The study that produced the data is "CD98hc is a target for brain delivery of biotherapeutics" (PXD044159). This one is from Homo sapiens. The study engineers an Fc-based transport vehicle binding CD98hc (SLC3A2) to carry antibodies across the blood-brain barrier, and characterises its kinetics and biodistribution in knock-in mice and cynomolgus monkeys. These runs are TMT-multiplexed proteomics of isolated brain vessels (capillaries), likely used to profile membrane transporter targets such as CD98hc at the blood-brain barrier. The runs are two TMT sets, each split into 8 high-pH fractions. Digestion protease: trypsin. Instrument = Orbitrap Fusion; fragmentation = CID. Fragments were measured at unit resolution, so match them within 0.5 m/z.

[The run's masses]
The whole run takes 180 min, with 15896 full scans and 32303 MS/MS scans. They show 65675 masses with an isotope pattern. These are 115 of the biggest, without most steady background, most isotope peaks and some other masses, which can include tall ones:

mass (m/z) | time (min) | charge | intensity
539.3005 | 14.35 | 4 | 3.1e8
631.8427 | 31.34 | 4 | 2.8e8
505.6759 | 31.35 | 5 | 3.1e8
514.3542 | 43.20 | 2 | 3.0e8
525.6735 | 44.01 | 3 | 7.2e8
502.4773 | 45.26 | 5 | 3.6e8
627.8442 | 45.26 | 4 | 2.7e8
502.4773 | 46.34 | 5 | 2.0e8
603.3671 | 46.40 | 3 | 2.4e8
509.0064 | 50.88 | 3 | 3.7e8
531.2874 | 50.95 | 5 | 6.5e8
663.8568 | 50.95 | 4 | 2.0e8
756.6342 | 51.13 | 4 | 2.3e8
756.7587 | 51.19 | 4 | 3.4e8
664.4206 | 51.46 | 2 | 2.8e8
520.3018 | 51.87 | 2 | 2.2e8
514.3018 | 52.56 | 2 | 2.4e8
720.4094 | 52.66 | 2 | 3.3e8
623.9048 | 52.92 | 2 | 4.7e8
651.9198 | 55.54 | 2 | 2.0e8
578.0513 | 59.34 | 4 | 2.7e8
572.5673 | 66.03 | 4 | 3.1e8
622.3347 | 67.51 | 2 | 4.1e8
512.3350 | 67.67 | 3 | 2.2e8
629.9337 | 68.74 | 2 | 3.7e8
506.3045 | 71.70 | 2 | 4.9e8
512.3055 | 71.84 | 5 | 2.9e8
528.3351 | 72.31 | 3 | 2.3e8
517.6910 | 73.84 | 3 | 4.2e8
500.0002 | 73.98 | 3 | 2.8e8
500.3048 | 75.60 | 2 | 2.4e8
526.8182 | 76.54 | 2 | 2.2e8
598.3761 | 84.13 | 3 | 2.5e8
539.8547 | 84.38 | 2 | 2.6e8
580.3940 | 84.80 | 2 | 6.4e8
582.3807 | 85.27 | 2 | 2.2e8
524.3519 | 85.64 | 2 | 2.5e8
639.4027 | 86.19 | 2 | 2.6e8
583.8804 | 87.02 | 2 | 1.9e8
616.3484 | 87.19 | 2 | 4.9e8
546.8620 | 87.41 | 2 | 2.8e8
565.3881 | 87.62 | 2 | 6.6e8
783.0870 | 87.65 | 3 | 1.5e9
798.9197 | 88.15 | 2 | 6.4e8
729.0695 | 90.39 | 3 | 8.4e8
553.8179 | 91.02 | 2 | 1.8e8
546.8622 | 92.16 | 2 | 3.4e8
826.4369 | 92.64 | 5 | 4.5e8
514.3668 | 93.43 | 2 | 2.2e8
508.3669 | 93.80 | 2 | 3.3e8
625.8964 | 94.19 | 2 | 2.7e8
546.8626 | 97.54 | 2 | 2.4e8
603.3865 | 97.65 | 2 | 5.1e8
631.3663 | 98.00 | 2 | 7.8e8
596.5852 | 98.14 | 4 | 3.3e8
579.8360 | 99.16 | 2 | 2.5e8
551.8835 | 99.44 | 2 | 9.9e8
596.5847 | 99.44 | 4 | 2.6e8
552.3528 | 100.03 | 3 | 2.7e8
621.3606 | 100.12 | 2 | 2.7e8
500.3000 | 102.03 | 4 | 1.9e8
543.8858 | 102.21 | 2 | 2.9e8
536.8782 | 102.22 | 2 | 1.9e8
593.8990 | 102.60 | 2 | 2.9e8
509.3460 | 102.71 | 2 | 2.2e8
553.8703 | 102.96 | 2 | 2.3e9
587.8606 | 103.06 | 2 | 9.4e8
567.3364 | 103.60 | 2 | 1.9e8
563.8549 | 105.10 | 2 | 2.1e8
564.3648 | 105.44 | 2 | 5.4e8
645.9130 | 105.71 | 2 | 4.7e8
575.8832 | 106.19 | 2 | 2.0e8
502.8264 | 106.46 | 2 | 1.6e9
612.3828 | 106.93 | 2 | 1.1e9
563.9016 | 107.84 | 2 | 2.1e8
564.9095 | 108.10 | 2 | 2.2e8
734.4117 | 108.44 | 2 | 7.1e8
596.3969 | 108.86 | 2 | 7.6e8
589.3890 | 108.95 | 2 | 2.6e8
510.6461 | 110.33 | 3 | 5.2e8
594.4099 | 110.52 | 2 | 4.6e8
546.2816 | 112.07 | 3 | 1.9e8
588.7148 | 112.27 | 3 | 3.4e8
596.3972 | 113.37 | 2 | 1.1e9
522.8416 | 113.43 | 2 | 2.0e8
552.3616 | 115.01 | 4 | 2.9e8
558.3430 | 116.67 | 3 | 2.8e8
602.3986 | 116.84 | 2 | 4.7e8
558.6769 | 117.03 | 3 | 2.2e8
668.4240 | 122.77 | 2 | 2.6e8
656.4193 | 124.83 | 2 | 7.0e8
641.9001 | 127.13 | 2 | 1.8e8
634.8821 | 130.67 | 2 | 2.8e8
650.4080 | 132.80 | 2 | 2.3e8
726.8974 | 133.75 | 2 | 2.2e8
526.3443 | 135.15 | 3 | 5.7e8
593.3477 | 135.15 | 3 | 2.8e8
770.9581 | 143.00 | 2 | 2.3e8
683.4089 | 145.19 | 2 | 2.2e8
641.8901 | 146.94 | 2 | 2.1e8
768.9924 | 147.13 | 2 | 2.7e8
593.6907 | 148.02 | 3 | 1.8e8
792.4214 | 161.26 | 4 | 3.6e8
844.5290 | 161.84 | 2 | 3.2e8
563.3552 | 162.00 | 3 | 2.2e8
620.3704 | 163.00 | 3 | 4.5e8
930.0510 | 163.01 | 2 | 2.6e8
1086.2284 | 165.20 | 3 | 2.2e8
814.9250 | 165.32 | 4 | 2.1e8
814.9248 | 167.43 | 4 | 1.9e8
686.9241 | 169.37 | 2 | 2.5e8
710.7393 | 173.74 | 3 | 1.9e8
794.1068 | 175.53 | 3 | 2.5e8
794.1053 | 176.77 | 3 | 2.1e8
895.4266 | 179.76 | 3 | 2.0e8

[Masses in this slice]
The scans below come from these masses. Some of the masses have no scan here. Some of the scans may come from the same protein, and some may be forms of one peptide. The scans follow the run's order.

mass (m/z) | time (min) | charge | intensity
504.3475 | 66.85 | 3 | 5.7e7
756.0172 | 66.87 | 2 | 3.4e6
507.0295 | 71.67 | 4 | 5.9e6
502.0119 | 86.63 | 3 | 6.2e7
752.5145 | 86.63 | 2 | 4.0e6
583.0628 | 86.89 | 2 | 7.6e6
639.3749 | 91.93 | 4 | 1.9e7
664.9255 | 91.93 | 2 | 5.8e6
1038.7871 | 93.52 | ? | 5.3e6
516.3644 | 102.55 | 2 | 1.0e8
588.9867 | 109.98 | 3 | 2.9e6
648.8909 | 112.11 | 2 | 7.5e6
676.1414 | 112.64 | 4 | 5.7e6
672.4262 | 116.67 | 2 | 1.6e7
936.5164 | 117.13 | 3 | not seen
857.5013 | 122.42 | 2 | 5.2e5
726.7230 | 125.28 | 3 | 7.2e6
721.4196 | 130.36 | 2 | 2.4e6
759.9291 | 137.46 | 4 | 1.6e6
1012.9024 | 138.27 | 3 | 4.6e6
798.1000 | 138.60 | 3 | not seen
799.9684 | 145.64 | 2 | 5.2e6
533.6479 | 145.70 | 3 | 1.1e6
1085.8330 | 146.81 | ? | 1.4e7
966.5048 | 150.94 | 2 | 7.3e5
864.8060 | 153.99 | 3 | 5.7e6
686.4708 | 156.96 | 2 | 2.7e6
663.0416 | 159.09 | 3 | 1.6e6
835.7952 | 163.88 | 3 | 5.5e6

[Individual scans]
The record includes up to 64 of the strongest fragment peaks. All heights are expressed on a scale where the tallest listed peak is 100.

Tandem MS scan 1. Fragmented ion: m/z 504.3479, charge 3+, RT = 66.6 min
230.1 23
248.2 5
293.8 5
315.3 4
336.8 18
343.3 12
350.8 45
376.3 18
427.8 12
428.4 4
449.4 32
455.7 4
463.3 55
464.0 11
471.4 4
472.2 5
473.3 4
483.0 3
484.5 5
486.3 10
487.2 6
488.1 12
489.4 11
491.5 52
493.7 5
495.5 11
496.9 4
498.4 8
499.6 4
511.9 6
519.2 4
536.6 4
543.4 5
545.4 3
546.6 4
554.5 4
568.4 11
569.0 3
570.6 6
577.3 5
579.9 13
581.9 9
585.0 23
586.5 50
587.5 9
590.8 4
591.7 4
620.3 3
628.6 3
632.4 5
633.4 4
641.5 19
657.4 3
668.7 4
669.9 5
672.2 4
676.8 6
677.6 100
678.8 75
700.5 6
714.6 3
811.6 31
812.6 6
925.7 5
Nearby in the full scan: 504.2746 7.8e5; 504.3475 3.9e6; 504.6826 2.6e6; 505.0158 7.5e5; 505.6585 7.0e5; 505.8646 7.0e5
Explained peaks:
mz,ion
463.3,b5^2
586.5,y3
350.8,b2^2
811.6,y6
585.0,y7^2
376.3,y1
343.3,b1
427.8,b4^2
568.4,b7^2 or y3-H2O
489.4,y2
587.5,y3 M+1
498.4,precursor-H2O^3
700.5,b2
812.6,y6 M+1
511.9,b6^2
925.7,b5
471.4,y2-H2O
315.3,a1
657.4,y4
714.6,y5
Best candidate: (tmt)-LK(tmt)PGAPLK(tmt)
Assignment confidence: fairly high, 90%

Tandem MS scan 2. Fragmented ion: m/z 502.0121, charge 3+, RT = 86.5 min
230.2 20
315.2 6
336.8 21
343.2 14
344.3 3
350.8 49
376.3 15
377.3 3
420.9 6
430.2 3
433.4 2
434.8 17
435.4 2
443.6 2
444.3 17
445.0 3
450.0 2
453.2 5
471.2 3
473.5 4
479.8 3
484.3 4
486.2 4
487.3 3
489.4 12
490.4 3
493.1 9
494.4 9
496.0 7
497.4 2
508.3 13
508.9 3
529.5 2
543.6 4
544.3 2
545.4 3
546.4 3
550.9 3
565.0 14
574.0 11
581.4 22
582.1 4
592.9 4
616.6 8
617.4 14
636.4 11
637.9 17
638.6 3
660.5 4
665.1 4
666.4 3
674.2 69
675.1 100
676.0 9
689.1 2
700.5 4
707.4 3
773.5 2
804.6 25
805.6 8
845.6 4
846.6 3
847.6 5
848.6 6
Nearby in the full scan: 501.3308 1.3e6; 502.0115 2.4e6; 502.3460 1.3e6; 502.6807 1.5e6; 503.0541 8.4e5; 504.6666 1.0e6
Explained peaks:
mz,ion
350.8,b2^2
804.6,y5
581.4,y6^2
434.8,b4^2
376.3,y1
343.2,b1
565.0,b6^2
508.3,b5^2
489.4,y2
636.4,y3
805.6,y5 M+1
315.2,a1
700.5,b2
490.4,y2 M+1
707.4,y4
377.3,y1 M+1
Best candidate: (tmt)-LK(tmt)PAFIK(tmt)
Assignment confidence: fairly high, 90%

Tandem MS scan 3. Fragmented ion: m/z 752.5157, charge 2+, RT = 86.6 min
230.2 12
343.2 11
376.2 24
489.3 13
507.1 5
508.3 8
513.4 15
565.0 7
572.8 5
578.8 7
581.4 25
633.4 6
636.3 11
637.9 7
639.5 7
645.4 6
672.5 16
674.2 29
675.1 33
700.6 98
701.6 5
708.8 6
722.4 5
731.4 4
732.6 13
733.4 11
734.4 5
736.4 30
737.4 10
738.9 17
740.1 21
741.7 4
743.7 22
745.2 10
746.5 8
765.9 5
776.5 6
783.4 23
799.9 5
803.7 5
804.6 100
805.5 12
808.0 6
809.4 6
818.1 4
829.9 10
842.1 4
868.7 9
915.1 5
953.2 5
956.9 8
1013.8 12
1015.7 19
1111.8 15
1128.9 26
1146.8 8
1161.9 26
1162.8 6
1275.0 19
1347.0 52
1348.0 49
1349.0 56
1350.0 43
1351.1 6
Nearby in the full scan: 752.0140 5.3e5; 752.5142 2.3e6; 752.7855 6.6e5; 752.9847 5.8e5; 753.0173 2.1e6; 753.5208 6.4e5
Same neutral mass as scan 2, at another charge and at about the same time. Shared peaks include that scan's b1, b2, y1, y2, y3, y5 and y6^2.
Explained peaks:
mz,ion
804.6,y5
700.6,b2
1161.9,y6
1128.9,b6
581.4,y6^2
376.2,y1
743.7,precursor-H2O^2
1015.7,b5
672.5,a2
1111.8,b6-NH3
489.3,y2
805.5,y5 M+1
343.2,b1
636.3,y3
868.7,b4
1162.8,y6 M+1
701.6,b2 M+1
Best candidate: (tmt)-LK(tmt)PAFIK(tmt)
Assignment confidence: low, 60%

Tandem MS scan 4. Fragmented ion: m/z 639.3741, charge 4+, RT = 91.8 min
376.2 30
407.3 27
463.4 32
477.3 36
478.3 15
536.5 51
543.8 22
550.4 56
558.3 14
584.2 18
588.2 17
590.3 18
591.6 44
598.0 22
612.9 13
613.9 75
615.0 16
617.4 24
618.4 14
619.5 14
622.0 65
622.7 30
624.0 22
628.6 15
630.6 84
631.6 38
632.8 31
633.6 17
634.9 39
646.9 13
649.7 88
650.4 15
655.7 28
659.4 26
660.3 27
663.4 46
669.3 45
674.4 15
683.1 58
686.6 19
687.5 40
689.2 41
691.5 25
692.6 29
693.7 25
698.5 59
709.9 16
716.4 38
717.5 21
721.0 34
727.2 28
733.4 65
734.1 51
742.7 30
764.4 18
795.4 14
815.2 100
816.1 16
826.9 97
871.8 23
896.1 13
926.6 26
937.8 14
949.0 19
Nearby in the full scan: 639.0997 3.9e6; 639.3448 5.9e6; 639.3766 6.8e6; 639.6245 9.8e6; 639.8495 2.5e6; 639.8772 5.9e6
Explained peaks:
mz,ion
815.2,y12^2
613.9,y14^3
733.4,y11^2 or y18^3
683.1,y10^2
550.4,y3
663.4,y4
669.3,b17^3
634.9,precursor-H2O^4
716.4,b6
463.4,y2
742.7,b12^2
376.2,y1
659.4,b5
926.6,b8
871.8,y13^2
717.5,b6 M+1
764.4,y5
795.4,b7-H2O
558.3,b4
896.1,b15^2
Best candidate: (tmt)-AGSITGPLYTHRPPITISSK(tmt)
Assignment confidence: high, 99%

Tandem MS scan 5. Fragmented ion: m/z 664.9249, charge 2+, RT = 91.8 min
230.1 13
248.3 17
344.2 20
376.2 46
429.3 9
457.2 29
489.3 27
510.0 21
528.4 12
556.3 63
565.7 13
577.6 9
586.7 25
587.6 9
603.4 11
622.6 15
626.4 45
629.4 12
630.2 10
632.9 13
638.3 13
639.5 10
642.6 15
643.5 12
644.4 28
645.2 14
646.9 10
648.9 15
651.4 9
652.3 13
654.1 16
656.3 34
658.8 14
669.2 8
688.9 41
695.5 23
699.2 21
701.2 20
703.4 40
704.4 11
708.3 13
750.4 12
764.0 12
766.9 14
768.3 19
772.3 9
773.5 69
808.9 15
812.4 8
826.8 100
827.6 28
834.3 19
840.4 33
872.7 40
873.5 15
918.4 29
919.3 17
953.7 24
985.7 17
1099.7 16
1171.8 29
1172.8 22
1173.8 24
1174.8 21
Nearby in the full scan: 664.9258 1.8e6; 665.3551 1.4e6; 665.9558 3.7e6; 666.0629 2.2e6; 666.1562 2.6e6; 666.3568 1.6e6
Explained peaks:
mz,ion
773.5,y4
556.3,b3
376.2,y1
626.4,y3
703.4,b4
872.7,y5
656.3,precursor-H2O^2
840.4,b5
457.2,b2
489.3,y2
953.7,b6
344.2,b1
985.7,y6
873.5,y5 M+1
528.4,a3
704.4,b4 M+1
429.3,a2
Best candidate: (tmt)-NLVFHLK(tmt)
Assignment confidence: high, 99%

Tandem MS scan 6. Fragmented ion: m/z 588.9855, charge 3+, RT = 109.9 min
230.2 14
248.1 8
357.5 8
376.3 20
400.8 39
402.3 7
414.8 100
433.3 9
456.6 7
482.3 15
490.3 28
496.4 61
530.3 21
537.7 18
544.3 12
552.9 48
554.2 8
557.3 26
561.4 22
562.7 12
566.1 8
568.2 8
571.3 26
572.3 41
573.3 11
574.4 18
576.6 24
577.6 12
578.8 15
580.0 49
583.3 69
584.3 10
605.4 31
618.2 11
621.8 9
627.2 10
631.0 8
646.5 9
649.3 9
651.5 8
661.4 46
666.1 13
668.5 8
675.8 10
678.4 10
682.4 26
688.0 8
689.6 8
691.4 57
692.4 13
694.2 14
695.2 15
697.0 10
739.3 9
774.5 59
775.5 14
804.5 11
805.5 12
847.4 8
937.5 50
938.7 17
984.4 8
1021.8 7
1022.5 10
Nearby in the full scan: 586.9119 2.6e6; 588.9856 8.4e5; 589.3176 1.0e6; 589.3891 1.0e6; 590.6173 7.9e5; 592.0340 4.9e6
Explained peaks:
mz,ion
414.8,b5^2
583.3,precursor-H2O^3
496.4,b6^2
774.5,y6
691.4,b4
937.5,y7
552.9,b7^2
661.4,y5
682.4,b9^2
530.3,y4
537.7,y8^2
938.7,y7 M+1
775.5,y6 M+1
692.4,b4 M+1
544.3,b3
739.3,b10^2
668.5,y10^2
Best candidate: (tmt)-ISNFHYLMQLNR
Assignment confidence: high, 99%

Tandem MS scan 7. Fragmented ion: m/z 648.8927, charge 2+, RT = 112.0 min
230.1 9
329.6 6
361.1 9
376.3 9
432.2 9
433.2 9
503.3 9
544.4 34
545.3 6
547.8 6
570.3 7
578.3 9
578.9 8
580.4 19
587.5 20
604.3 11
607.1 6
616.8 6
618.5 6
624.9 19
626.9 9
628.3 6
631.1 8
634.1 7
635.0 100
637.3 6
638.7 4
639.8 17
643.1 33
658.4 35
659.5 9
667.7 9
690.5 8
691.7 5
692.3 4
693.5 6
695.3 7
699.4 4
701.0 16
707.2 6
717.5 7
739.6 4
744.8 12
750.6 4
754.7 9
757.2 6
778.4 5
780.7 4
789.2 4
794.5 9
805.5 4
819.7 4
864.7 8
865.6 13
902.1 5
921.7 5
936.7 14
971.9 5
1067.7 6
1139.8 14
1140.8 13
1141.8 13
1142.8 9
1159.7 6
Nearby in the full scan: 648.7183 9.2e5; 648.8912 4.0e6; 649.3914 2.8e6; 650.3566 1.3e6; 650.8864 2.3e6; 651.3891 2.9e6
Explained peaks:
mz,ion
580.4,y3
639.8,precursor-H2O^2
936.7,y7
865.6,y6
604.3,b4
433.2,y2 or y6^2
376.3,y1
503.3,b3
794.5,y5
361.1,b1
432.2,b2
717.5,b5
693.5,y4
699.4,b5-H2O
Best candidate: (tmt)-MAATLFGK(tmt)
Assignment confidence: high, 99%

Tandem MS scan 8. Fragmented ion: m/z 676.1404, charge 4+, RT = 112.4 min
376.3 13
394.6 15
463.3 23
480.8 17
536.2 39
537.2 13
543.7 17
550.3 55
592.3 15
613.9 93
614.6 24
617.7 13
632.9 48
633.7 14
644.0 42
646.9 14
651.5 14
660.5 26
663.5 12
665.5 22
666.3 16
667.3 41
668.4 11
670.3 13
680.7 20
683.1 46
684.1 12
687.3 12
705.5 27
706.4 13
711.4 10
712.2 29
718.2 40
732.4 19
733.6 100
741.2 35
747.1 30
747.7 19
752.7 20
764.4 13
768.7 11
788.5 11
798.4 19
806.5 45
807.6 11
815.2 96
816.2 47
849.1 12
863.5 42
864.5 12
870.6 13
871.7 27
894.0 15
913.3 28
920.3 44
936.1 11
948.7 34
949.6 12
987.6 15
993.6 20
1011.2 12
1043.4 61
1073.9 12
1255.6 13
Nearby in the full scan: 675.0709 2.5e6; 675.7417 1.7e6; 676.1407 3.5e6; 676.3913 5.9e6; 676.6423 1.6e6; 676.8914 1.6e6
Compared with scan 4, this peptide measures about 147.07 Da heavier. Shared peaks include that scan's y2, y3, y4, y5, y10^2, y12^2, y13^2 and y14^3. Shifted by that mass, divided by the ion's charge: scan 4's b4 to 705.5 (b5 here), b5 to 806.5 (b6 here), b6 to 863.5 (b7 here), b17^3 to 718.2 (b18^3 here).
Explained peaks:
mz,ion
733.6,y11^2
815.2,y12^2
613.9,y14^3
550.3,y3
632.9,y15^3
683.1,y10^2
806.5,b6
920.3,y14^2
863.5,b7
718.2,b18^3
536.2,y8^2
948.7,y15^2
913.3,b15^2
705.5,b5
871.7,y13^2
660.5,b11-H2O^2 or y16-H2O^3
614.6,y9^2
463.3,y2
680.7,b17^3
592.3,b4
646.9,b16^3
706.4,b5 M+1
764.4,y5
376.3,y1
1011.2,b17-H2O^2
663.5,y4
788.5,b6-H2O
807.6,b6 M+1
Best candidate: (tmt)-FAGSITGPLYTHRPPITISSK(tmt)
Assignment confidence: high, 99%

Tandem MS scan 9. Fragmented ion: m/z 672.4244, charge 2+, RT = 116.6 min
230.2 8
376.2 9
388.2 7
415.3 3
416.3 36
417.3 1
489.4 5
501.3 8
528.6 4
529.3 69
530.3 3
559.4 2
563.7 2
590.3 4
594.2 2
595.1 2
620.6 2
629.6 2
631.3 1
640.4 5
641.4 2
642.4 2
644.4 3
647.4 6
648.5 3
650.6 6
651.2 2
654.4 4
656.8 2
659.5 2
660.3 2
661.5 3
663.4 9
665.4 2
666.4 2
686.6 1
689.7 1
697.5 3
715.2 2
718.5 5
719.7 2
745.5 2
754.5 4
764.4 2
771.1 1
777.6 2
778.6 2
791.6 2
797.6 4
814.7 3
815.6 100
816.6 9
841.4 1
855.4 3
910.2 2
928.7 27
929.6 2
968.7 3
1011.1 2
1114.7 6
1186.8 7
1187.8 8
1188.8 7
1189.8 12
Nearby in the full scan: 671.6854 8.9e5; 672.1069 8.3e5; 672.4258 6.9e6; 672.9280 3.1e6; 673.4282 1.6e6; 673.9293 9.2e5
Explained peaks:
mz,ion
815.6,y6
529.3,b2
416.3,b1
928.7,y7
816.6,y6 M+1
663.4,precursor-H2O^2
376.2,y1
501.3,a2
388.2,a1
647.4,y4
489.4,y2
718.5,y5
797.6,y6-H2O
590.3,y3
754.5,b5
530.3,b2 M+1
968.7,b7
697.5,b4
648.5,y4 M+1
855.4,b6
929.6,y7 M+1
719.7,y5 M+1
417.3,b1 M+1
Best candidate: (tmt)-WLPAGTLK(tmt)
Assignment confidence: high, 99%

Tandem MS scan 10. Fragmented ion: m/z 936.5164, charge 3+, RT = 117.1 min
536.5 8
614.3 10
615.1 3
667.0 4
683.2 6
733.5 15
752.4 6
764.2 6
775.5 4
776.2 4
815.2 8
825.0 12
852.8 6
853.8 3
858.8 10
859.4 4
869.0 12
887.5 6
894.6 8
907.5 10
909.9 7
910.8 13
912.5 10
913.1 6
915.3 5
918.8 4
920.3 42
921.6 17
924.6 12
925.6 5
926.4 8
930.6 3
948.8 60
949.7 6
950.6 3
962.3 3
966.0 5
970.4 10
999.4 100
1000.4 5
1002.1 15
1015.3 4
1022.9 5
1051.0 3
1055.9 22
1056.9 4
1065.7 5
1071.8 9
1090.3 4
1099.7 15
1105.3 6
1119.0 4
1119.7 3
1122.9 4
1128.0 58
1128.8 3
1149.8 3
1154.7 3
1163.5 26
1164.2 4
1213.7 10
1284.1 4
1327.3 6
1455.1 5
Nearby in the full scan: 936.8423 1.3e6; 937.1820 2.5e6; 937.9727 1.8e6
Relative to scan 8, this peptide measures about 105.99 Da heavier. Shared peaks include that scan's y9^2, y12^2, y14^2 and y15^2. Shifted by that mass, divided by the ion's charge: scan 8's b6 to 912.5 (b9 here), b15^2 to 966.0 (b18^2 here).
Explained peaks:
mz,ion
999.4,y16^2
948.8,y15^2
1128.0,y19^2
920.3,y14^2
1163.5,y20^2
1055.9,y17^2
733.5,y11^2 or y18^3
869.0,b16^2
825.0,y21^3
912.5,b9
614.3,y9^2
858.8,y22^3
1071.8,y8
815.2,y12^2
966.0,b18^2
Best candidate: FSTFAGSITGPLYTHRPPITISSK(tmt)
Assignment confidence: high, 99%

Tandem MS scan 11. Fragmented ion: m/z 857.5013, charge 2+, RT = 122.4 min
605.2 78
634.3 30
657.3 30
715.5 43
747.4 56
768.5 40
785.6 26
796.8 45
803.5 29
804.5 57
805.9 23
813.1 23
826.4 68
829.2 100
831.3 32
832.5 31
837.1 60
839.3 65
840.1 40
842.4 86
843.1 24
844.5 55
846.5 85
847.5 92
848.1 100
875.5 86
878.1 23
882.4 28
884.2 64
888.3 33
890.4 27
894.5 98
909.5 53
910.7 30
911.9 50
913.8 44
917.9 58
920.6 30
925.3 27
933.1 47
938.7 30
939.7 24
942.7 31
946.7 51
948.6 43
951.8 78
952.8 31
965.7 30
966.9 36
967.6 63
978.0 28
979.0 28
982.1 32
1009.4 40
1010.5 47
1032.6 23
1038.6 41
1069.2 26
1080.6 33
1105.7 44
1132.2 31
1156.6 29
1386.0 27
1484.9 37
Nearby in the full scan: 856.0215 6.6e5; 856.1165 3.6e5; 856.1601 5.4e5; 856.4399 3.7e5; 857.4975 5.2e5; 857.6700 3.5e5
Explained peaks:
mz,ion
875.5,b7
605.2,y4
839.3,y6
967.6,y8
804.5,b6
747.4,b5
946.7,b8
768.5,y5
1080.6,y9
634.3,b4
1386.0,y12
Best candidate: (tmt)-VFSALGAAYGTAK(tmt)
Assignment confidence: high, 99%

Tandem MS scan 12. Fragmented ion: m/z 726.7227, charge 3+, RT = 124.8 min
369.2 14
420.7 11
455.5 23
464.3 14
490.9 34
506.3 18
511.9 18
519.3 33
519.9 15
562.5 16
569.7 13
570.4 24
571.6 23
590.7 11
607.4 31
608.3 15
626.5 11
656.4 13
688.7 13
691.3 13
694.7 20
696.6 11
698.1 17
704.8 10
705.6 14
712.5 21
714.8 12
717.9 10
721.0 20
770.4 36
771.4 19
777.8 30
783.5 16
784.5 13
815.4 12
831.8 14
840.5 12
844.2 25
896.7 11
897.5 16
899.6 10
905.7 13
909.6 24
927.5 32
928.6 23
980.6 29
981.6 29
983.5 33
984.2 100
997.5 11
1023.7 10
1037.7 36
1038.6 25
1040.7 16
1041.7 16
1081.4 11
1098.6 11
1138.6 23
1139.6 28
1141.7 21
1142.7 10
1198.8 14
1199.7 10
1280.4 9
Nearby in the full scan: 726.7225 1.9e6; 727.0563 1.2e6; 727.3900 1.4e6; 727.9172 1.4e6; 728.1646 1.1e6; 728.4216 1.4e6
Explained peaks:
mz,ion
1037.7,y9
770.4,y6
490.9,y8^2
983.5,b16^2
519.3,y9^2
927.5,b7
607.4,y5
980.6,y8
1038.6,y9 M+1
909.6,b7-H2O
928.6,b7 M+1
1138.6,y10
1141.7,b9
712.5,b4
721.0,precursor-H2O^3
771.4,y6 M+1
506.3,y4
1040.7,b8
562.5,b9-H2O^2
783.5,b5
608.3,y5 M+1
369.2,y3
905.7,b15^2
840.5,b6
626.5,y11^2
1142.7,b9 M+1
Best candidate: (tmt)-FSTFAGSITGPLYTHRPP
Assignment confidence: high, 99%

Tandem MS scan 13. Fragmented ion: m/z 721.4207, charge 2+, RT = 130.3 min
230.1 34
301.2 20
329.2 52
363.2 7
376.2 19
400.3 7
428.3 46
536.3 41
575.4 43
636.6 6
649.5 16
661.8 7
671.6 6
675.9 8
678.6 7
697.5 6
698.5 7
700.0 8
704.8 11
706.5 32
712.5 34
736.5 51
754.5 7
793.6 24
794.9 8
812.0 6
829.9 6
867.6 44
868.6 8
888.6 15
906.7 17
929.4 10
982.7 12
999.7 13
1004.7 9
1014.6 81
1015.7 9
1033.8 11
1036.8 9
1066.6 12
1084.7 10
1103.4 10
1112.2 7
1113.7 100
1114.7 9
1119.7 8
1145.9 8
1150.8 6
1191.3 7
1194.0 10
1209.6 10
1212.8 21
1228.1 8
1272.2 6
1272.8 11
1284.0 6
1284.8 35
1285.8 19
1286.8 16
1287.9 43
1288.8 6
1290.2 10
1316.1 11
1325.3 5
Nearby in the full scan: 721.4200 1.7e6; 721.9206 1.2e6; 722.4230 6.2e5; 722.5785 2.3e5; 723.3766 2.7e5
Explained peaks:
mz,ion
1113.7,y7
1014.6,y6
329.2,b1
736.5,y4
428.3,b2
867.6,y5
575.4,b3
536.3,y2
712.5,precursor-H2O^2
706.5,b4
793.6,b5
301.2,a1
376.2,y1
906.7,b6
649.5,y3
888.6,b6-H2O
1066.6,b7
1114.7,y7 M+1
1015.7,y6 M+1
868.6,y5 M+1
678.6,a4
400.3,a2
Best candidate: (tmt)-VVFMSLC(cam)K(tmt)
Assignment confidence: high, 99%

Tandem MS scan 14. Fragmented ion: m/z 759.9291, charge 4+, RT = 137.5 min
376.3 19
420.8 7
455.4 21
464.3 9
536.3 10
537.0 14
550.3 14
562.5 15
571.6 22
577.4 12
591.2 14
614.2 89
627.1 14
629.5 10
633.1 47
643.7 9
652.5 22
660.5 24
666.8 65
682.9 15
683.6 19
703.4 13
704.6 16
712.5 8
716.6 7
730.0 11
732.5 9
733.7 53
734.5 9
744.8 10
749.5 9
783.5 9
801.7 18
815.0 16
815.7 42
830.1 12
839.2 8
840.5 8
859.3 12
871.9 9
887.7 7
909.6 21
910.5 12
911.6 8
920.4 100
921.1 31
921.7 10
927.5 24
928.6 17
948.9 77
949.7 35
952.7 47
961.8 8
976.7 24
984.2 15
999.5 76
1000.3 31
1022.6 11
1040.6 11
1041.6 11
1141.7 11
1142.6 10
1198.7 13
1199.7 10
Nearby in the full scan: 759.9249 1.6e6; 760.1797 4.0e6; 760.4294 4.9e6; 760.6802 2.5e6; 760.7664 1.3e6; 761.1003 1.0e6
Against scan 10, the neutral mass is about 229.16 Da heavier. Shared peaks include scan 10's y12^2, y14^2, y15^2 and y16^2. Shifted by that mass: scan 10's b9 to 1141.7.
Explained peaks:
mz,ion
920.4,y14^2
948.9,y15^2
999.5,y16^2
666.8,y16^3
633.1,y15^3
927.5,b7
909.6,b7-H2O
376.3,y1
928.6,b7 M+1
815.0,y12^2
550.3,y3
1198.7,b10
910.5,b7-H2O M+1
1040.6,b8
1141.7,b9
1022.6,b8-H2O
536.3,y8^2
1199.7,b10 M+1
783.5,b5
464.3,b2
871.9,y13^2
712.5,b4
840.5,b6
887.7,y23^3
420.8,b6^2
Best candidate: (tmt)-FSTFAGSITGPLYTHRPPITISSK(tmt)
Assignment confidence: high, 99%

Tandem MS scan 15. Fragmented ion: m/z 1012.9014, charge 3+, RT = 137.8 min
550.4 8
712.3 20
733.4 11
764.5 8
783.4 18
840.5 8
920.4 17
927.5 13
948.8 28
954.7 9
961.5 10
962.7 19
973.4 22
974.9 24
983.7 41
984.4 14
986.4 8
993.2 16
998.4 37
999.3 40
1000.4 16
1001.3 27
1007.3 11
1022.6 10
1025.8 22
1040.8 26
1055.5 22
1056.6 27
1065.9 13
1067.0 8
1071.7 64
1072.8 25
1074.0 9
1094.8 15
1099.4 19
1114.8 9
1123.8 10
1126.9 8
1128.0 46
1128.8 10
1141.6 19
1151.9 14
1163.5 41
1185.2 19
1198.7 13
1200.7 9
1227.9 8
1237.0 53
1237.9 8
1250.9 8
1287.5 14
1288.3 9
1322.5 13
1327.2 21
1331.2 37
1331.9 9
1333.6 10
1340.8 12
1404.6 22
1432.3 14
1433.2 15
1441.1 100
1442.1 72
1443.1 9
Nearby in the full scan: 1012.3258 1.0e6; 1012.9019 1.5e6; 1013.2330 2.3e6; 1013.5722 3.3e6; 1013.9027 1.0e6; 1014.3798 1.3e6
The same neutral mass as scan 14, in a different charge state and at about the same time. The peaks in common include that scan's b7, b8, b9, b10, y3, y14^2, y15^2 and y16^2.
Explained peaks:
mz,ion
1071.7,y8
1237.0,y21^2
1128.0,y19^2
983.7,b16^2
1163.5,y20^2
999.3,y16^2
1331.2,y23^2 or b23^2
948.8,y15^2
1040.8,b8
1072.8,y8 M+1
712.3,b4
1141.6,b9
1099.4,y18^2
783.4,b5
920.4,y14^2
1287.5,y22^2
927.5,b7
1198.7,b10
733.4,y18^3 or y11^2
1007.3,precursor-H2O^3
1022.6,b8-H2O
1227.9,y9 or y21-H2O^2
764.5,y5
550.4,y3
840.5,b6
Best candidate: (tmt)-FSTFAGSITGPLYTHRPPITISSK(tmt)
Assignment confidence: high, 99%

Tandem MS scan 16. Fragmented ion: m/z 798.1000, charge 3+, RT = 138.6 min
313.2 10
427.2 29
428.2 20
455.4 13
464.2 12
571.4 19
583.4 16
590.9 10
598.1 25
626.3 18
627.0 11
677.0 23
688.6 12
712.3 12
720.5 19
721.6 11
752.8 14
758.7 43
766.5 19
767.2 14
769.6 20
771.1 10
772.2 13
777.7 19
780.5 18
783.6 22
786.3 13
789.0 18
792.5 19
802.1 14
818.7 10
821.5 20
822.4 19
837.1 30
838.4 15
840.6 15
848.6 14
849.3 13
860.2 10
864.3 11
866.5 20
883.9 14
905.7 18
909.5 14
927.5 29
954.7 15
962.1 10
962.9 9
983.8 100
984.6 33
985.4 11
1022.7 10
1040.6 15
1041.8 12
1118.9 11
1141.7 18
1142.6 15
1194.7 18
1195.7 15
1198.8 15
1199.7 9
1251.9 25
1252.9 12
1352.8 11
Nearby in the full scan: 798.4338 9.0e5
Relative to scan 12, this peptide measures about 214.13 Da heavier. The peaks in common include scan 12's b5, b6, b8, b9 and b16^2. Moved by the same mass: scan 12's y3 to 583.4 (y5 here), y4 to 720.5 (y6 here), y5 to 821.5 (y7 here), y6 to 984.6 (y8 here), y8 to 1194.7 (y10 here).
Explained peaks:
mz,ion
983.8,b16^2
758.7,b19^3
984.6,y8
837.1,b14^2
427.2,y4
598.1,y10^2
1251.9,y11
677.0,y12^2
783.6,b5
821.5,y7
720.5,y6
792.5,precursor-H2O^3
1141.7,b9
905.7,b15^2 or y17-H2O^2
1194.7,y10
583.4,y5
1198.8,b10
840.6,b6
1040.6,b8
1195.7,y10 M+1
1142.6,b9 M+1
1252.9,y11 M+1
721.6,y6 M+1
1352.8,y12
590.9,b10-H2O^2
1199.7,b10 M+1
Best candidate: (tmt)-FSTFAGSITGPLYTHRPPIT
Assignment confidence: high, 99%

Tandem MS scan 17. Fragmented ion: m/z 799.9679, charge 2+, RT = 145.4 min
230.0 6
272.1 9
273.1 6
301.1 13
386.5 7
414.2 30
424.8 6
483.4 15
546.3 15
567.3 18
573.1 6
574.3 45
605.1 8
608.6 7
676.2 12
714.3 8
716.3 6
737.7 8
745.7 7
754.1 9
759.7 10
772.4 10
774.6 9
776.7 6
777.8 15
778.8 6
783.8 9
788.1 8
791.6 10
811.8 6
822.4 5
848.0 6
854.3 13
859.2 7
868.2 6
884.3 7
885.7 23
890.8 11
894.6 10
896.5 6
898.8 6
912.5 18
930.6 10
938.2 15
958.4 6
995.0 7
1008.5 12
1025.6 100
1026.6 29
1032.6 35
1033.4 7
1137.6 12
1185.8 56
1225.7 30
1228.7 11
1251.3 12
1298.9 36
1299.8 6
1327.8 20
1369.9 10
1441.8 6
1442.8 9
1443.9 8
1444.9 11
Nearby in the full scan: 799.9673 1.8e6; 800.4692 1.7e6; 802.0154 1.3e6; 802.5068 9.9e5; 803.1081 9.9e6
Explained peaks:
mz,ion
1025.6,y9
1185.8,y10
574.3,b3
1298.9,y11
1032.6,b7
414.2,b2
1026.6,y9 M+1
885.7,b6
1327.8,b10
567.3,y5
546.3,a3
301.1,b1
1228.7,b9
772.4,b5
272.1,y2
714.3,y6
386.5,a2
1033.4,b7 M+1
Best candidate: (tmt)-ALC(cam)PTIFPVVPR
Assignment confidence: high, 99%

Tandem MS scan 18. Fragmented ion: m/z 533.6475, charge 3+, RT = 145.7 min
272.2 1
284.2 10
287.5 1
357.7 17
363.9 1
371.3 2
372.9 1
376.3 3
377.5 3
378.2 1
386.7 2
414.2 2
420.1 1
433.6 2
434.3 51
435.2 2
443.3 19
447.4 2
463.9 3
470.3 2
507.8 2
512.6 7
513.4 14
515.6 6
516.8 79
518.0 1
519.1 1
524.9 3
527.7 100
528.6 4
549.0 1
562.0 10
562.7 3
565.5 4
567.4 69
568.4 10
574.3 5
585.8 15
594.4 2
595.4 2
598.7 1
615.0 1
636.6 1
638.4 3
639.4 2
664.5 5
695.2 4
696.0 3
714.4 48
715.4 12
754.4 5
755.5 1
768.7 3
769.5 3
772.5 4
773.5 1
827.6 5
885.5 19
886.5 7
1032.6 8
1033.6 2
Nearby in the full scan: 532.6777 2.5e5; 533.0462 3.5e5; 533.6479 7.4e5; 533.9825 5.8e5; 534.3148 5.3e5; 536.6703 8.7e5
The same neutral mass as scan 17, at another charge and at about the same time. The peaks in common include that scan's b3, b5, b6, b7, y5 and y6.
Explained peaks:
mz,ion
527.7,precursor-H2O^3
516.8,b7^2
567.4,y5
434.3,b6-H2O^2
714.4,y6
885.5,b6
443.3,b6^2
357.7,y6^2
513.4,y9^2
715.4,y6 M+1
568.4,y5 M+1
284.2,y5^2
1032.6,b7
886.5,b6 M+1
664.5,b10^2
574.3,b3
754.4,b5-H2O
827.6,y7
772.5,b5
565.5,b8^2
1033.6,b7 M+1
755.5,b5-H2O M+1
773.5,b5 M+1
Best candidate: (tmt)-ALC(cam)PTIFPVVPR
Assignment confidence: high, 99%

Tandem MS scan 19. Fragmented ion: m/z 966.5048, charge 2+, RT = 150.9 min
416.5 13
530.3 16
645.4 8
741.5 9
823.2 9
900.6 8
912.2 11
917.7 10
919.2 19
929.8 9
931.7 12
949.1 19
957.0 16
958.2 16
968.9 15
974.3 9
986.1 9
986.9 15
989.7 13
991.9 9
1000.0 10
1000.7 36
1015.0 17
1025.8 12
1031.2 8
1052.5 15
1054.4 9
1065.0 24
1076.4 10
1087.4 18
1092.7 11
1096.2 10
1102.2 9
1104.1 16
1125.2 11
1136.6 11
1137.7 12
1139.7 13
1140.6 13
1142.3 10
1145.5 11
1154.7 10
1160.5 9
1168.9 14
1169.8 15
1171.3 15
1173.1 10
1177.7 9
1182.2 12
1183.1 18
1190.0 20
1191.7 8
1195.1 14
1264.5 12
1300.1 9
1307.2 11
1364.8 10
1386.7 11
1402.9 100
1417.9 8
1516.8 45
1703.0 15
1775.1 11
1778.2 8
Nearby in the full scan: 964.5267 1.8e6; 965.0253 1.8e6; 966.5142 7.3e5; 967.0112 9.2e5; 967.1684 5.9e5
Explained peaks:
mz,ion
1402.9,y13
1516.8,y14
530.3,b2
1140.6,b7
416.5,b1
1092.7,y10
1386.7,b9
741.5,b4
1191.7,y11
645.4,y7
Best candidate: (tmt)-WNPNVNWFVGGGSIR
Assignment confidence: high, 99%

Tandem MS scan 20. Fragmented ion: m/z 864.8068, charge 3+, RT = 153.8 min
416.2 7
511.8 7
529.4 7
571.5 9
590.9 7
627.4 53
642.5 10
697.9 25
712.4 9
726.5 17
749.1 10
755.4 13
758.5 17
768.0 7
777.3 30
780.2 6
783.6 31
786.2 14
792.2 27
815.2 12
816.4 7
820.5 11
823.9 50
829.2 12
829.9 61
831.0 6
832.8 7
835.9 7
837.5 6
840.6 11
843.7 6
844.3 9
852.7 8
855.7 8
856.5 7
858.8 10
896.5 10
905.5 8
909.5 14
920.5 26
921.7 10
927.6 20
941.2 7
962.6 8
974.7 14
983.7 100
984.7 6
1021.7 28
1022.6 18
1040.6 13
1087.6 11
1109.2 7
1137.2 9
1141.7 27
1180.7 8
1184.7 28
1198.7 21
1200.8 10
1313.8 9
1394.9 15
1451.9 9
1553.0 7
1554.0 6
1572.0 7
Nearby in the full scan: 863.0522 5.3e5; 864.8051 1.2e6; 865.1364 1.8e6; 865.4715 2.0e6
Against scan 16, this peptide measures about 200.12 Da heavier. The peaks in common include that scan's b6, b8, b9, b10 and b16^2. Shifted by that mass: scan 16's y4 to 627.4 (y6 here), y5 to 783.6 (y7 here), y6 to 920.5 (y8 here), y7 to 1021.7 (y9 here), y8 to 1184.7 (y10 here).
Explained peaks:
mz,ion
983.7,b16^2
829.9,b21^3
627.4,y6
783.6,y7
777.3,y14^2
1021.7,y9
1184.7,y10
1141.7,b9
792.2,b20^3
920.5,y8
697.9,y12^2
1198.7,b10
927.6,b7
726.5,y13^2
1394.9,y12
974.7,b16-H2O^2
909.5,b7-H2O
1040.6,b8
840.6,b6
921.7,y8 M+1
896.5,b15-H2O^2 or y17-H2O^2
1137.2,b19^2
1451.9,y13
712.4,b4
571.5,b9^2
905.5,y17^2 or b15^2
1180.7,b10-H2O
1572.0,b13
768.0,y14-H2O^2
941.2,y18^2
1553.0,y14
1554.0,y14 M+1
Best candidate: (tmt)-FSTFAGSITGPLYTHRPPITIS
Assignment confidence: high, 99%

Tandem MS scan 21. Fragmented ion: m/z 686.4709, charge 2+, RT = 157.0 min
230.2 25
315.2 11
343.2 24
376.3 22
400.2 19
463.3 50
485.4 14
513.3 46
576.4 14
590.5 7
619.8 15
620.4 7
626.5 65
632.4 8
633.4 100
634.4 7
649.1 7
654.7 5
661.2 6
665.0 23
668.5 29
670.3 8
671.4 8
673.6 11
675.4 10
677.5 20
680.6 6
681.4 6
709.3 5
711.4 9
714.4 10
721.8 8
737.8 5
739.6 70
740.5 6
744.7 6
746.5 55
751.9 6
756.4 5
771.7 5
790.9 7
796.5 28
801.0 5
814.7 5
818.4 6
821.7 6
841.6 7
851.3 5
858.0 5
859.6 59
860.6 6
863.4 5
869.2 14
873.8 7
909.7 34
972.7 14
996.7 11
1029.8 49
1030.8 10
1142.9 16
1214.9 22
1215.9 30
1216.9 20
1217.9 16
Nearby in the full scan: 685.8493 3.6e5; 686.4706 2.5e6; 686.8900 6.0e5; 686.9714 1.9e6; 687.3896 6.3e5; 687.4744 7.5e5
Explained peaks:
mz,ion
633.4,y4
739.6,b5
626.5,b4
859.6,y6
746.5,y5
463.3,y2
1029.8,y8
513.3,b3
909.7,b7
796.5,b6
343.2,b1
376.3,y1
677.5,precursor-H2O^2
400.2,b2
576.4,y3
972.7,y7
485.4,a3
315.2,a1
996.7,b8
1030.8,y8 M+1
841.6,y6-H2O
634.4,y4 M+1
740.5,b5 M+1
860.6,y6 M+1
Best candidate: (tmt)-IGILIGISK(tmt)
Assignment confidence: high, 99%

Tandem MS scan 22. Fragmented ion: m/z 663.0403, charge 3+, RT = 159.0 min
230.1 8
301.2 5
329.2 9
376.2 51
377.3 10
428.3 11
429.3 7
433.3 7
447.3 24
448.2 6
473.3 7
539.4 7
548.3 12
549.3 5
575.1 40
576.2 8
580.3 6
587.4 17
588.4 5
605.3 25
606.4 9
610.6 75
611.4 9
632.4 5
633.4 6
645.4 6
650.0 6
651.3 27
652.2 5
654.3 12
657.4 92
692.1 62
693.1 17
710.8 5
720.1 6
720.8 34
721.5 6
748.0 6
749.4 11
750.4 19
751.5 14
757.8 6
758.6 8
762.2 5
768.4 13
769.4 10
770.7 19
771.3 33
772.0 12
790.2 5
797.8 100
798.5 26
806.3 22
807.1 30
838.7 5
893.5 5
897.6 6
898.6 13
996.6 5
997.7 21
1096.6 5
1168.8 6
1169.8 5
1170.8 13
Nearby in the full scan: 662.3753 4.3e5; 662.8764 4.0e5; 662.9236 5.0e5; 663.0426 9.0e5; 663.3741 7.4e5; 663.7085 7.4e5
Explained peaks:
mz,ion
797.8,b15-H2O^2
657.4,precursor-H2O^3
610.6,b11^2
692.1,b12^2
376.2,y1
575.1,b10^2
720.8,b13^2
771.3,b14^2
605.3,y4
447.3,y2
806.3,b15^2
750.4,y5-H2O
587.4,y4-H2O
768.4,y5
548.3,y3
749.4,b5
377.3,y1 M+1
606.4,y4 M+1
539.4,b9^2
448.2,y2 M+1
893.5,y7-NH3
549.3,y3 M+1
301.2,b1
Best candidate: (tmt)-AAMVFSALGAAYGTAK(tmt)
Assignment confidence: high, 99%

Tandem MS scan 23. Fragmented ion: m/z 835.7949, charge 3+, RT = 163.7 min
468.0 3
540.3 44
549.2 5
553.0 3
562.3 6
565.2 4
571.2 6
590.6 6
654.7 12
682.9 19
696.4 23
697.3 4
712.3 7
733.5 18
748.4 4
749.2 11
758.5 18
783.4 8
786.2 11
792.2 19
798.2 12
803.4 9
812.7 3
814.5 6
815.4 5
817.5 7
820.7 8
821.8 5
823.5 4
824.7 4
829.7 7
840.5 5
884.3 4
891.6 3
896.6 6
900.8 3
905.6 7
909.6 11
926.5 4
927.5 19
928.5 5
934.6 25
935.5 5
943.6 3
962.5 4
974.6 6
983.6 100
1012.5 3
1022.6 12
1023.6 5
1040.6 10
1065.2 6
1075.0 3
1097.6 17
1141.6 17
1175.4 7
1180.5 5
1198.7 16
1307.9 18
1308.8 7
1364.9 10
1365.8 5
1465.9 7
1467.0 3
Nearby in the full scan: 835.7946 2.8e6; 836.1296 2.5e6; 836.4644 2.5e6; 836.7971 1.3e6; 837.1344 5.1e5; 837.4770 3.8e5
Compared with scan 20, the neutral mass is about 87.04 Da lighter. Recurring here: that scan's b4, b6, b7, b8, b9, b10, b16^2 and b20^3. Moved by the same mass: that scan's y6 to 540.3 (y5 here), y7 to 696.4 (y6 here), y9 to 934.6 (y8 here), y10 to 1097.6 (y9 here), y12 to 1307.9 (y11 here).
Explained peaks:
mz,ion
983.6,b16^2
540.3,y5
934.6,y8
696.4,y6
792.2,b20^3
927.5,b7
682.9,y12^2
1307.9,y11
733.5,y13^2
758.5,b19^3
1097.6,y9
1141.6,b9
1198.7,b10
654.7,y11^2
1022.6,b8-H2O
909.6,b7-H2O
1364.9,y12
1040.6,b8
783.4,b5
905.6,b15^2
1465.9,y13
712.3,b4
1308.8,y11 M+1
1065.2,y20^2
840.5,b6
935.5,y8 M+1
1365.8,y12 M+1
1023.6,b8-H2O M+1
928.5,b7 M+1
565.2,b3
697.3,y6 M+1
1467.0,y13 M+1
468.0,y8^2
Best candidate: (tmt)-FSTFAGSITGPLYTHRPPITI
Assignment confidence: high, 99%

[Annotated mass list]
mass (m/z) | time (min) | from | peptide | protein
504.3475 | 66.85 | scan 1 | (tmt)-LK(tmt)PGAPLK(tmt) | -
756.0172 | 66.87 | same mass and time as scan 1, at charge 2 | (tmt)-LK(tmt)PGAPLK(tmt) | -
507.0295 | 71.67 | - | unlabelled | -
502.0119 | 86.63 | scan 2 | (tmt)-LK(tmt)PAFIK(tmt) | -
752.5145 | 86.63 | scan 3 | (tmt)-LK(tmt)PAFIK(tmt) (uncertain) | -
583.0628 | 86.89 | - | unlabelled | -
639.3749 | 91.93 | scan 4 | (tmt)-AGSITGPLYTHRPPITISSK(tmt) | NEFM
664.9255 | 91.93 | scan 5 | (tmt)-NLVFHLK(tmt) | MX1
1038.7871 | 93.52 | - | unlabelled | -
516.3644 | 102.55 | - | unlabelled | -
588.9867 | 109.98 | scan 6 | (tmt)-ISNFHYLMQLNR | WDR81
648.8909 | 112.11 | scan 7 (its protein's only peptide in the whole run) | (tmt)-MAATLFGK(tmt) | RMDN2 (rests on one peptide)
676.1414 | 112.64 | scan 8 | (tmt)-FAGSITGPLYTHRPPITISSK(tmt) | NEFM
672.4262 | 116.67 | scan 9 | (tmt)-WLPAGTLK(tmt) | ACSL6
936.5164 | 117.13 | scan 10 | FSTFAGSITGPLYTHRPPITISSK(tmt) | NEFM
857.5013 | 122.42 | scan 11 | (tmt)-VFSALGAAYGTAK(tmt) | ATP6V0C
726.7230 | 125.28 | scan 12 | (tmt)-FSTFAGSITGPLYTHRPP | NEFM
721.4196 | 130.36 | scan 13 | (tmt)-VVFMSLC(cam)K(tmt) | MAMDC2
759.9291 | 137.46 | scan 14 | (tmt)-FSTFAGSITGPLYTHRPPITISSK(tmt) | NEFM
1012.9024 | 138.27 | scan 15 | (tmt)-FSTFAGSITGPLYTHRPPITISSK(tmt) | NEFM
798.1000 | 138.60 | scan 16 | (tmt)-FSTFAGSITGPLYTHRPPIT | NEFM
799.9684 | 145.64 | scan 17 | (tmt)-ALC(cam)PTIFPVVPR | ACSL6
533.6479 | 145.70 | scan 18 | (tmt)-ALC(cam)PTIFPVVPR | ACSL6
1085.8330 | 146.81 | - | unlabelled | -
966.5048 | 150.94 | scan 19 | (tmt)-WNPNVNWFVGGGSIR | MAMDC2
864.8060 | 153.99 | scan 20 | (tmt)-FSTFAGSITGPLYTHRPPITIS | NEFM
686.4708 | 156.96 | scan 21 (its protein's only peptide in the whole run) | (tmt)-IGILIGISK(tmt) | IRAK3 (rests on one peptide)
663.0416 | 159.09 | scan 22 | (tmt)-AAMVFSALGAAYGTAK(tmt) | ATP6V0C
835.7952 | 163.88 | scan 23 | (tmt)-FSTFAGSITGPLYTHRPPITI | NEFM

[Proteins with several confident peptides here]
- Scans 4, 8, 10, 12, 14, 15, 16, 20 and 23: 7 peptides of Neurofilament medium polypeptide (NEFM, P07197). These scans cover residues 412-435 of its 916 residues.
- Scans 9, 17 and 18: 2 peptides of Long-chain-fatty-acid--CoA ligase 6 (ACSL6, Q9UKU0). These scans cover residues 357-368 and 544-551 of its 697 residues.
- Scans 11 and 22: 2 peptides of V-type proton ATPase 16 kDa proteolipid subunit c (ATP6V0C, P27449). These scans cover residues 21-36 of its 155 residues.
- Scans 13 and 19: 2 peptides of MAM domain-containing protein 2 (MAMDC2, Q7Z304). These scans cover residues 184-198 and 469-476 of its 686 residues.